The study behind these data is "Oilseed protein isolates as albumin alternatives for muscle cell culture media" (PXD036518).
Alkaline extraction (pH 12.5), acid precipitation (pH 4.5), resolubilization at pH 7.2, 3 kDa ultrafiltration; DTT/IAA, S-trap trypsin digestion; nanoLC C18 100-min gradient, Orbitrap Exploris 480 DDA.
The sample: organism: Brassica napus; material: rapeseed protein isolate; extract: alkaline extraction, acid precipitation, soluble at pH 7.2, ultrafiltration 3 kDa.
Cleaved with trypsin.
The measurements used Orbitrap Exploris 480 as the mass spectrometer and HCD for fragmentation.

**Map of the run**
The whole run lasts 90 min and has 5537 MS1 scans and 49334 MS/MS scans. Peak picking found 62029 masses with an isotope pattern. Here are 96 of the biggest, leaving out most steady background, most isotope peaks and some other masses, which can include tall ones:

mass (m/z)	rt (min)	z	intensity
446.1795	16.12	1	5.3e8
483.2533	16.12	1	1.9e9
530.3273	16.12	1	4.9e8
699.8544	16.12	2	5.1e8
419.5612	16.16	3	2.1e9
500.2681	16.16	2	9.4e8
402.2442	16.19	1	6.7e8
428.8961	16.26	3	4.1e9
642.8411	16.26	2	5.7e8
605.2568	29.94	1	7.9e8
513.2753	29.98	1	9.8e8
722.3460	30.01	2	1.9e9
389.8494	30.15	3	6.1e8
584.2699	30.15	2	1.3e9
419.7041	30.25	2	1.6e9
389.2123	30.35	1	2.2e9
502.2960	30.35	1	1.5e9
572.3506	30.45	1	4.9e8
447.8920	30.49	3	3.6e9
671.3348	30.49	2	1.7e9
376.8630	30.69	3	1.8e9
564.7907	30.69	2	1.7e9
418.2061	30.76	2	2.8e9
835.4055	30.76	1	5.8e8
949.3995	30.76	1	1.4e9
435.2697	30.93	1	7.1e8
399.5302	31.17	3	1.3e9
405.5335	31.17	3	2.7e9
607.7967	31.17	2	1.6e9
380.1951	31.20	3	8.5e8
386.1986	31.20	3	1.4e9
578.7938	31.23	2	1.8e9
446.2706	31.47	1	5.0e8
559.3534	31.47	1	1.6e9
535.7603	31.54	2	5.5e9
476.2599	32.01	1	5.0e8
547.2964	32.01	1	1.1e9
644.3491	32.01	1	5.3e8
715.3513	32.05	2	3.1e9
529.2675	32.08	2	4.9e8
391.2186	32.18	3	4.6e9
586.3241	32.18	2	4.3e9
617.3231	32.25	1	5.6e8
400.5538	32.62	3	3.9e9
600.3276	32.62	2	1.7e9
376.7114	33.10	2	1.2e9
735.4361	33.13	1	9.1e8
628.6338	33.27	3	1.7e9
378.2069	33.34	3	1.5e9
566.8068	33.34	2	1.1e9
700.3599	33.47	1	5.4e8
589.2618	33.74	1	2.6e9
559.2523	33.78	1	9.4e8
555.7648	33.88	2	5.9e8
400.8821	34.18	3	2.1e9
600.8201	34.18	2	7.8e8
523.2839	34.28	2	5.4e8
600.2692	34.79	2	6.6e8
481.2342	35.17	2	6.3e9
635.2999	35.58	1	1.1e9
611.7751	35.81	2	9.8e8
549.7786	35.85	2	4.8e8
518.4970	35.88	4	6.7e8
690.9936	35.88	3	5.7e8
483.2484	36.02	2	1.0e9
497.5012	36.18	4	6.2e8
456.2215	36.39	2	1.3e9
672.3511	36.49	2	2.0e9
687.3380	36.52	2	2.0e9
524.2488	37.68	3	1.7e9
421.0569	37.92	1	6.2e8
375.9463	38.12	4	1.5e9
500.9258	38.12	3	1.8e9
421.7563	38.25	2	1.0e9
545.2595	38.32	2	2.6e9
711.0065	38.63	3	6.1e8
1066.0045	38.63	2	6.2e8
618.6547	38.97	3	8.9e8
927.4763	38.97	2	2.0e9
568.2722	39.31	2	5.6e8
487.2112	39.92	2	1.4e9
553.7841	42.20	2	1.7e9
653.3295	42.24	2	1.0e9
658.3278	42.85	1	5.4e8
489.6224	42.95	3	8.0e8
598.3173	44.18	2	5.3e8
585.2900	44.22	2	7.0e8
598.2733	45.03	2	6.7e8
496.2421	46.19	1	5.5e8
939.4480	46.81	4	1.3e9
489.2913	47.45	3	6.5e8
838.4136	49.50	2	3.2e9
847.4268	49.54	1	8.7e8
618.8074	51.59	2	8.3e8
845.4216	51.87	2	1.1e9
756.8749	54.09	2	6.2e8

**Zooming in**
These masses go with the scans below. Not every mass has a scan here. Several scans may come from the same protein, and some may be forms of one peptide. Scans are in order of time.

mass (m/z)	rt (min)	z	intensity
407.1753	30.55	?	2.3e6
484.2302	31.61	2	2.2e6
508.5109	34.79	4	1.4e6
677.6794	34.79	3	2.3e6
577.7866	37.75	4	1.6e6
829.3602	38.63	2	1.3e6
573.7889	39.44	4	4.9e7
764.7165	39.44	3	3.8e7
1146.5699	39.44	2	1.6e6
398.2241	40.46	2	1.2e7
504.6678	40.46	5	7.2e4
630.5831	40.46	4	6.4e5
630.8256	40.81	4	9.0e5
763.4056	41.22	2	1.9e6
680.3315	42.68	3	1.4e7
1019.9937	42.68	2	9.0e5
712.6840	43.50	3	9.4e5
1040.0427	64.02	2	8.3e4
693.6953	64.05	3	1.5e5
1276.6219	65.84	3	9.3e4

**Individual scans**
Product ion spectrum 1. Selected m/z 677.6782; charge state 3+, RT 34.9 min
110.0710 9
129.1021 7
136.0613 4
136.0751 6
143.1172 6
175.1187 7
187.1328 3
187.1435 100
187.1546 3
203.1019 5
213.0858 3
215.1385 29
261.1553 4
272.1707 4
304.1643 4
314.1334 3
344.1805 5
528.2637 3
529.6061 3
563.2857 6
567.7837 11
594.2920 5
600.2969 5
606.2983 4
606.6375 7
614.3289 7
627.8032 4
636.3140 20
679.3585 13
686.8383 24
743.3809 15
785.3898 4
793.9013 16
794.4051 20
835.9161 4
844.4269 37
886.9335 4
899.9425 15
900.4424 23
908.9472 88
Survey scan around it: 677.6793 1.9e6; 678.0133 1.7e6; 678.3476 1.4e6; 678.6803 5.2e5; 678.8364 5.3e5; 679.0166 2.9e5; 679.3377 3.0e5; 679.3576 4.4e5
Candidate sequences:
* TIETTLTHSSGPASYGRPR - 99%
Fragment annotation:
110.0710  H immonium
136.0751  Y immonium
175.1187  y1
187.1435  a2
203.1019  int. TT
215.1385  b2
272.1707  y2
344.1805  b3
528.2637  b5-H2O
563.2857  y16^3
567.7837  y11^2
606.2983  y17^3
606.6375  y17^3 isotope
627.8032  y12-NH3^2
636.3140  y12^2
686.8383  y13^2
743.3809  y14^2
785.3898  y15-NH3^2
793.9013  y15^2
794.4051  y15^2 isotope
835.9161  y16-NH3^2
844.4269  y16^2
899.9425  y17-H2O^2
900.4424  y17-NH3^2
908.9472  y17^2

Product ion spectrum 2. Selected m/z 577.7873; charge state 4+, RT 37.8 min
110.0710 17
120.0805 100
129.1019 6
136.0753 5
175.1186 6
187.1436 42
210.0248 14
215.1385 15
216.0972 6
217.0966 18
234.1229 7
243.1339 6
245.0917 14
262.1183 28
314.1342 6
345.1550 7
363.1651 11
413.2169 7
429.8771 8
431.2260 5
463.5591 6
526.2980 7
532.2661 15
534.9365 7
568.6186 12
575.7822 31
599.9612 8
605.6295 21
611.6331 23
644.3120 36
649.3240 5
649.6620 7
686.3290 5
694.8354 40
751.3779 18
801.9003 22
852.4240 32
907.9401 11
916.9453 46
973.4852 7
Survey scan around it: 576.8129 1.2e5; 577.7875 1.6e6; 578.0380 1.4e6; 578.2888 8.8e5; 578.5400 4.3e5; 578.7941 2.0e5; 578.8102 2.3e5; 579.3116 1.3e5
Candidate sequences:
* FNTIETTLTHSSGP(ox)ASYGRPR - 65%
* FNTIETTLTHSSGPASYGRP(ox)R - 5%
The fragments leave the site open.
Fragment annotation, assuming the first:
110.0710  H immonium
120.0805  F immonium
136.0753  Y immonium
175.1186  y1
187.1436  int. TI-CO
215.1385  int. TI
216.0972  int. NT
234.1229  a2
243.1339  int. IE
245.0917  b2-NH3
262.1183  b2
345.1550  b3-H2O
363.1651  b3
429.8771  y12^3
463.5591  y13^3
532.2661  y10^2
534.9365  y15^3
568.6186  y16^3
575.7822  y11^2
611.6331  y17^3
644.3120  y12^2
649.3240  y18^3
649.6620  y18^3 isotope
686.3290  b13-H2O^2
694.8354  y13^2
751.3779  y14^2
801.9003  y15^2
852.4240  y16^2
907.9401  y17-H2O^2
916.9453  y17^2
973.4852  y18^2

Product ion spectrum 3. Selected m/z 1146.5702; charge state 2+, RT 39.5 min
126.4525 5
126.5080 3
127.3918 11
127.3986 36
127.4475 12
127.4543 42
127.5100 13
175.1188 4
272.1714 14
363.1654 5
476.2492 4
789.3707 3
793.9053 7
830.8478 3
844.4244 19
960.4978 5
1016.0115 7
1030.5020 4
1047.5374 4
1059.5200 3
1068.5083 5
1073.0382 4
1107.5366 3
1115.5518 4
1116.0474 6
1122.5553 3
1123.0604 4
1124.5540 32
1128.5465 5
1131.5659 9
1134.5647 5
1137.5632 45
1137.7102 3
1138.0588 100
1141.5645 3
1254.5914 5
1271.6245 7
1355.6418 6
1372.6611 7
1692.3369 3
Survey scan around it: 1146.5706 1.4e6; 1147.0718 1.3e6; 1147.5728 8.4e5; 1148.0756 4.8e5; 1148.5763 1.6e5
Relative to scan 1, the neutral mass is about 261.11 Da heavier. The peaks in common include scan 1's y1, y2, y15^2 and y16^2. Shifted by that mass: scan 1's b2 to 476.2492 (b4 here).
Candidate sequences:
* FNTIETTLTHSSGPASYGRPR - 99%
Fragment annotation:
175.1188  y1
272.1714  y2
363.1654  b3
476.2492  b4
789.3707  b7-H2O
793.9053  y15^2
844.4244  y16^2
960.4978  y9
1016.0115  y19^2
1030.5020  y10-NH3
1047.5374  y10
1059.5200  b20^2
1073.0382  y20^2
1134.5647  y11
1137.5632  p-H2O^2
1138.0588  p-NH3^2
1254.5914  y12-NH3
1271.6245  y12
1355.6418  y13-NH3
1372.6611  y13

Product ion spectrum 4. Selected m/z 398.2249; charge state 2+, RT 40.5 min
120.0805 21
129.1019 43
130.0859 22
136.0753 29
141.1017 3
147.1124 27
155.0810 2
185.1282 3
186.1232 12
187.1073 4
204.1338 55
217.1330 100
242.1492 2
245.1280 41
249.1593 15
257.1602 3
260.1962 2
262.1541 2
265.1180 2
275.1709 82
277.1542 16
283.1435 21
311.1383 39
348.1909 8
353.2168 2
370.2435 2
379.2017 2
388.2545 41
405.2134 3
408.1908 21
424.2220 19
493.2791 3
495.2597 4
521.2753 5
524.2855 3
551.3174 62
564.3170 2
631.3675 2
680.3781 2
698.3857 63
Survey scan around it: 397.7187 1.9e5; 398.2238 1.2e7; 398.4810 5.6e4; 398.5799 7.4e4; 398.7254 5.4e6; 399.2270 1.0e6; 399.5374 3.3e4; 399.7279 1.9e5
Candidate sequences:
* PFYLAGK - 99%
Fragment annotation:
120.0805  F immonium
129.1019  y1-H2O
130.0859  y1-NH3
136.0753  Y immonium
147.1124  y1
185.1282  int. LA
186.1232  y2-H2O
187.1073  y2-NH3
204.1338  y2
217.1330  a2
242.1492  int. LAG
245.1280  b2
249.1593  int. YL-CO
257.1602  y3-H2O
275.1709  y3
277.1542  int. YL
283.1435  int. FY-CO
311.1383  int. FY
348.1909  int. YLA
370.2435  y4-H2O
388.2545  y4
405.2134  int. YLAG
408.1908  b3
424.2220  int. FYL
493.2791  a4
495.2597  int. FYLA
521.2753  b4
551.3174  y5
698.3857  y6

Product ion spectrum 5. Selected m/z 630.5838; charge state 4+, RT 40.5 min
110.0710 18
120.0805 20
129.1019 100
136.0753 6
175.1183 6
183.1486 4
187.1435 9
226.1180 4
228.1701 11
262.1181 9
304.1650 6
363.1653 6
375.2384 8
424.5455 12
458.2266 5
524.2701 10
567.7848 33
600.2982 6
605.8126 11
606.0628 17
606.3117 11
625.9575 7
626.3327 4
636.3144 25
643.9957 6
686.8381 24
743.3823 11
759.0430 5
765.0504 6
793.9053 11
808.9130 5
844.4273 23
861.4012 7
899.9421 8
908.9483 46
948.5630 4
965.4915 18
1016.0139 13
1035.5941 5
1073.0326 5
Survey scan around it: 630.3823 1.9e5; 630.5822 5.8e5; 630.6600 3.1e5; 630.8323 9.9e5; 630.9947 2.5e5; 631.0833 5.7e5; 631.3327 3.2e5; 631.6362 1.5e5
Relative to scan 3, the neutral mass is about 227.18 Da heavier. Shared peaks include scan 3's y1, y15^2, y16^2, y19^2 and y20^2.
Candidate sequences:
* VKFNTIETTLTHSSGPASYGRPR - 90%
Fragment annotation:
110.0710  H immonium
120.0805  F immonium
136.0753  Y immonium
175.1183  y1
226.1180  int. GPA
228.1701  b2
262.1181  int. FN
363.1653  int. FNT
375.2384  b3
424.5455  y12^3
458.2266  y13^3
524.2701  y10^2
567.7848  y11^2
605.8126  y22^4
606.0628  y22^4 isotope
606.3117  y22^4 2nd isotope
636.3144  y12^2
643.9957  y18^3
686.8381  y13^2
743.3823  y14^2
793.9053  y15^2
808.9130  b15^2
844.4273  y16^2
899.9421  y17-H2O^2
908.9483  y17^2
965.4915  y18^2
1016.0139  y19^2
1073.0326  y20^2

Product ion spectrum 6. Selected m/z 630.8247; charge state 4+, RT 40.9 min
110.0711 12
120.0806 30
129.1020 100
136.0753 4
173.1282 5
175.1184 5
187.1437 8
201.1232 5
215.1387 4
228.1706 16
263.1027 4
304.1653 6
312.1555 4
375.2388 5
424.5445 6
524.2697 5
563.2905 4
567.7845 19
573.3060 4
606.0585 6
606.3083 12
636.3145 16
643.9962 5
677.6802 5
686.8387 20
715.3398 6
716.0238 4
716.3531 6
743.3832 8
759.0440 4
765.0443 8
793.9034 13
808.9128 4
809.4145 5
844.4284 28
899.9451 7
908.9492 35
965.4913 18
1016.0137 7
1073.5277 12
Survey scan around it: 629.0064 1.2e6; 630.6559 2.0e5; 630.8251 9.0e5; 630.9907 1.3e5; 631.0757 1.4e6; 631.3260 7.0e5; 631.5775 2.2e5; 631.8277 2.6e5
Relative to scan 5, the neutral mass is about 0.96 Da heavier. Recurring here: scan 5's y13^2, y14^2, y15^2, y16^2, y17^2, y18^2, y18^3 and y19^2. Moved by the same mass, divided by the ion's charge: scan 5's y20^2 to 1073.5277, y22^4 to 606.0585.
Candidate sequences:
* VKFN(deam)TIETTLTHSSGPASYGRPR - 98%
Fragment annotation:
110.0711  H immonium
120.0806  F immonium
136.0753  Y immonium
175.1184  y1
187.1437  int. TI-CO
215.1387  int. TI
228.1706  b2
263.1027  int. FN(deam)
375.2388  b3
424.5445  y12^3
524.2697  y10^2
563.2905  y16^3
567.7845  y11^2
573.3060  b5-H2O
606.0585  y22^4
606.3083  y17^3
636.3145  y12^2
643.9962  y18^3
677.6802  y19^3
686.8387  y13^2
716.0238  y20^3
716.3531  y20^3 isotope
743.3832  y14^2
765.0443  y21^3
793.9034  y15^2
809.4145  b15^2
844.4284  y16^2
899.9451  y17-H2O^2
908.9492  y17^2
965.4913  y18^2
1016.0137  y19^2
1073.5277  y20^2

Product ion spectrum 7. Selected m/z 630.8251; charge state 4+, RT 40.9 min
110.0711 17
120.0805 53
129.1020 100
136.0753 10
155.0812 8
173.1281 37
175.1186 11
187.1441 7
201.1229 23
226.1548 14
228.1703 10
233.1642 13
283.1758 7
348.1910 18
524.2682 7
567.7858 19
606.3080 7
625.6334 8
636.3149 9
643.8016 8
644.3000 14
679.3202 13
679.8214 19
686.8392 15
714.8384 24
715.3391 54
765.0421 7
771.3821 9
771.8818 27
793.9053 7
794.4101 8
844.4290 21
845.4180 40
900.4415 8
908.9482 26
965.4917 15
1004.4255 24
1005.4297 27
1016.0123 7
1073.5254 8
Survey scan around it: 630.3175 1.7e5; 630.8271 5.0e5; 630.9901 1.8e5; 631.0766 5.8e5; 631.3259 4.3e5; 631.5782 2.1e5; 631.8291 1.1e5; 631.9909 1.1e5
The same precursor as scan 6 and at about the same time. Shared peaks include that scan's y15^2, y16^2, y17^2, y17^3, y18^2, y19^2, y20^2 and y21^3.
Candidate sequences:
* VKFN(deam)TIETTLTHSSGPASYGRPR - 95%
Fragment annotation:
110.0711  H immonium
120.0805  F immonium
136.0753  Y immonium
175.1186  y1
228.1703  b2
524.2682  y10^2
567.7858  y11^2
606.3080  y17^3
636.3149  y12^2
686.8392  y13^2
765.0421  y21^3
793.9053  y15^2
794.4101  y15^2 isotope
844.4290  y16^2
900.4415  y17-NH3^2
908.9482  y17^2
965.4917  y18^2
1016.0123  y19^2
1073.5254  y20^2

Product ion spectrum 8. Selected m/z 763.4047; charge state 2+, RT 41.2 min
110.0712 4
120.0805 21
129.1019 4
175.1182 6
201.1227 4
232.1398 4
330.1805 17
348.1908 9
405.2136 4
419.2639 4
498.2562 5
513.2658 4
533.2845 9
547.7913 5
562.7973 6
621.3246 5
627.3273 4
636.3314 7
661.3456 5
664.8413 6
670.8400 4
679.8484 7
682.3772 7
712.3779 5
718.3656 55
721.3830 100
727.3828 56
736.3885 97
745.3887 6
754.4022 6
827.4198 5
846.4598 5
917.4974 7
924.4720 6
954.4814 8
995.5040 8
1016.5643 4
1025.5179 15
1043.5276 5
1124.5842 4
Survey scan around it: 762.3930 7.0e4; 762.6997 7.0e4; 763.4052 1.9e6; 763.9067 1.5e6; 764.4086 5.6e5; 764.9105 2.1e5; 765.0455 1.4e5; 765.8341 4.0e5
Candidate sequences: no confident match

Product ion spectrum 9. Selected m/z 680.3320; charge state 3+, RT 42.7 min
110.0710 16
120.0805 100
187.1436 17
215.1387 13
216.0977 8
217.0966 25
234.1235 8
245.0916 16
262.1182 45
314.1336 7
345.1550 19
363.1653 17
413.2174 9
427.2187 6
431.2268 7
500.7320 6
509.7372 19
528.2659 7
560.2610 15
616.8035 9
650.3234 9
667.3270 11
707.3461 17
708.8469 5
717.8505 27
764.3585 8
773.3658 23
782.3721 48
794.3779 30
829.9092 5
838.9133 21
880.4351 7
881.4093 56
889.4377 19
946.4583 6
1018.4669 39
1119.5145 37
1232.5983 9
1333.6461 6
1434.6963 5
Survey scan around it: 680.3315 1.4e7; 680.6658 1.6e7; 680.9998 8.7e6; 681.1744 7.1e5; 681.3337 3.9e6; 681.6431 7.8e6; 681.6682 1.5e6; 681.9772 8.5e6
Against scan 3, the neutral mass is about 253.15 Da lighter. Recurring here: that scan's b3. Moved by the same mass: that scan's y9 to 707.3461 (y7 here), y10 to 794.3779 (y8 here), y11 to 881.4093 (y9 here), y12 to 1018.4669 (y10 here), y13 to 1119.5145 (y11 here).
Candidate sequences:
* FNTIETTLTHSSGPASYGR - 99%
Fragment annotation:
110.0710  H immonium
120.0805  F immonium
187.1436  int. TI-CO
215.1387  int. TI
216.0977  int. NT
234.1235  a2
245.0916  b2-NH3
262.1182  b2
345.1550  b3-H2O
363.1653  b3
500.7320  y10-H2O^2
509.7372  y10^2
560.2610  y11^2
616.8035  y12^2
650.3234  y6
667.3270  y13^2
707.3461  y7
708.8469  y14-H2O^2
717.8505  y14^2
773.3658  y15-H2O^2
782.3721  y15^2
794.3779  y8
829.9092  y16-H2O^2
838.9133  y16^2
880.4351  y17-H2O^2
881.4093  y9
889.4377  y17^2
946.4583  y18^2
1018.4669  y10
1119.5145  y11
1232.5983  y12
1333.6461  y13
1434.6963  y14

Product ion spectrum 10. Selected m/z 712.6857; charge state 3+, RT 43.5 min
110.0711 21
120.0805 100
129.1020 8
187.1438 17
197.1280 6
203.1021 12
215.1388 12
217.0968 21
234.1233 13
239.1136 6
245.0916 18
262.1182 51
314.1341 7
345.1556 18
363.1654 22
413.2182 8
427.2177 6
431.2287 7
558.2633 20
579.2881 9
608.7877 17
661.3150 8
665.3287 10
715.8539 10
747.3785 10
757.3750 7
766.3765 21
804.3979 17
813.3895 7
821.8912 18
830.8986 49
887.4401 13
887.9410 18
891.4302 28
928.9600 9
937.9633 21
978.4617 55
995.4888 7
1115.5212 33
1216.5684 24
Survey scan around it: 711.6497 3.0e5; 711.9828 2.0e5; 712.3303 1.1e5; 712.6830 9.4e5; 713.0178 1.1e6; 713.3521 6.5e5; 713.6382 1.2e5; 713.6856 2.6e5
Relative to scan 9, the neutral mass is about 97.06 Da heavier. Recurring here: that scan's b2 and b3. Shifted by that mass: that scan's y6 to 747.3785 (y7 here), y7 to 804.3979 (y8 here), y8 to 891.4302 (y9 here), y9 to 978.4617 (y10 here), y10 to 1115.5212 (y11 here).
Candidate sequences:
* FNTIETTLTHSSGPASYGRP - 99%
Fragment annotation:
110.0711  H immonium
120.0805  F immonium
187.1438  int. TI-CO
197.1280  int. TI-H2O
203.1021  int. TT
215.1388  int. TI
234.1233  a2
239.1136  int. TH
245.0916  b2-NH3
262.1182  b2
345.1556  b3-H2O
363.1654  b3
558.2633  y11^2
579.2881  y5
608.7877  y12^2
665.3287  y13^2
715.8539  y14^2
747.3785  y7
757.3750  y15-H2O^2
766.3765  y15^2
804.3979  y8
821.8912  y16-H2O^2
830.8986  y16^2
887.4401  y17^2
887.9410  y17^2 isotope
891.4302  y9
928.9600  y18-H2O^2
937.9633  y18^2
978.4617  y10
1115.5212  y11
1216.5684  y12

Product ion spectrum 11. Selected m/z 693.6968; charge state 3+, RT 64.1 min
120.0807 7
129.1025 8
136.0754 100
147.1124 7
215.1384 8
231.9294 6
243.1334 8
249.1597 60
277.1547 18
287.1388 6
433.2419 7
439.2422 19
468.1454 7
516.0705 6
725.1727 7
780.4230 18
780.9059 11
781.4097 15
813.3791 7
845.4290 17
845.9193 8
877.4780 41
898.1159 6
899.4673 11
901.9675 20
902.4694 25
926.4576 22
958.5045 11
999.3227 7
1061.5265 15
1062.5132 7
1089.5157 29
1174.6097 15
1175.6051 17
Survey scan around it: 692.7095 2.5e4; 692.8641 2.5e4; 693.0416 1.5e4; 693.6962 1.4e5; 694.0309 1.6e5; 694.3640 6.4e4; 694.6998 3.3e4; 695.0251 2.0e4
Candidate sequences:
* YIIESQGLYLPSFLNTAK plus a sodium ion in place of a proton (+21.982 Da), site not determined - 90%
Fragment annotation:
120.0807  F immonium
129.1025  y1-H2O
136.0754  Y immonium
147.1124  y1
249.1597  a2
277.1547  b2
433.2419  y4
439.2422  y8^2
780.4230  y7
813.3791  b7
845.4290  y15^2
877.4780  y8
901.9675  y16^2
902.4694  y16^2 isotope
926.4576  b8
958.5045  y17^2
1061.5265  a9
1089.5157  b9

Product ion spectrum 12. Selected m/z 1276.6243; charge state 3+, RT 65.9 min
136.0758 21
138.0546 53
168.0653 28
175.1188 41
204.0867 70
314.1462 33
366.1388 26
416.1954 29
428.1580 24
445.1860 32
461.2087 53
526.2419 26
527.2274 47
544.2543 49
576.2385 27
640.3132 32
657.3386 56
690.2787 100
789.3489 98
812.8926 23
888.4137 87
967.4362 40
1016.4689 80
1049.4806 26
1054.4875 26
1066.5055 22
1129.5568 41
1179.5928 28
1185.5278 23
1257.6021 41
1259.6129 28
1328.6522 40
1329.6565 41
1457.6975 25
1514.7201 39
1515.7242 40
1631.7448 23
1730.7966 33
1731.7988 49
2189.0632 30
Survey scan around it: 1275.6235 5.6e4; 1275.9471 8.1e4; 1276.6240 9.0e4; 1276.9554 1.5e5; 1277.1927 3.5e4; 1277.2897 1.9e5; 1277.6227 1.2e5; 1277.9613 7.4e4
Candidate sequences:
* QNAMVLPQWNANANAVLYVTDGEAQIQVVNDNGDR - 90%
Fragment annotation:
136.0758  Y immonium
175.1188  y1
314.1462  b3
416.1954  int. NAMV
428.1580  b4-NH3
445.1860  b4
461.2087  y4
526.2419  b5-H2O
527.2274  b5-NH3
544.2543  b5
576.2385  y5
640.3132  b6-NH3
657.3386  b6
690.2787  y6
789.3489  y7
888.4137  y8
1016.4689  y9
1129.5568  y10
1328.6522  y12
1329.6565  y12 isotope
1457.6975  y13
1514.7201  y14
1515.7242  y14 isotope
1730.7966  y16
1731.7988  y16 isotope

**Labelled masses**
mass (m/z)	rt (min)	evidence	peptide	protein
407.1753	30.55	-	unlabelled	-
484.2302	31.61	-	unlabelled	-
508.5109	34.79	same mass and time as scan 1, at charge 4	TIETTLTHSSGPASYGRPR	a variant or close relative of CRUA
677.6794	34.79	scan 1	TIETTLTHSSGPASYGRPR	a variant or close relative of CRUA
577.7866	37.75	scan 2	FNTIETTLTHSSGP(ox)ASYGRPR (uncertain)	a variant or close relative of CRUA, if the peptide is right
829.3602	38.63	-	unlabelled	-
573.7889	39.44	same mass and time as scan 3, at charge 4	FNTIETTLTHSSGPASYGRPR	a variant or close relative of CRUA
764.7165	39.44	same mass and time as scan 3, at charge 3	FNTIETTLTHSSGPASYGRPR	a variant or close relative of CRUA
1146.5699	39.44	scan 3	FNTIETTLTHSSGPASYGRPR	a variant or close relative of CRUA
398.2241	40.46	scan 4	PFYLAGK	a variant or close relative of CRUA
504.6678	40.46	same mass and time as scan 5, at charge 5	VKFNTIETTLTHSSGPASYGRPR	a variant or close relative of CRUA
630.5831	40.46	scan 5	VKFNTIETTLTHSSGPASYGRPR	a variant or close relative of CRUA
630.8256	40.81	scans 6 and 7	VKFN(deam)TIETTLTHSSGPASYGRPR	a variant or close relative of CRUA
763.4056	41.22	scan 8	unlabelled	-
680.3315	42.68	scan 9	FNTIETTLTHSSGPASYGR	a variant or close relative of CRUA
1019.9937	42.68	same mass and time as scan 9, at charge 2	FNTIETTLTHSSGPASYGR	a variant or close relative of CRUA
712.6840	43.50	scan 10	FNTIETTLTHSSGPASYGRP	a variant or close relative of CRUA
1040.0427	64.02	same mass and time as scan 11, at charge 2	YIIESQGLYLPSFLNTAK with a sodium ion in place of a proton (+21.982 Da) (unlocalised)	a variant or close relative of CRUA
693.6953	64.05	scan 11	YIIESQGLYLPSFLNTAK plus a sodium ion in place of a proton (+21.982 Da), site not determined	a variant or close relative of CRUA
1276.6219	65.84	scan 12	QNAMVLPQWNANANAVLYVTDGEAQIQVVNDNGDR	a variant or close relative of CRUA

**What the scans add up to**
- Scans 1, 3, 4, 5, 6, 7, 9, 10, 11 and 12: 8 peptides of Cruciferin (CRUA, P11090) or of its close relatives. Scan 2 may belong here too.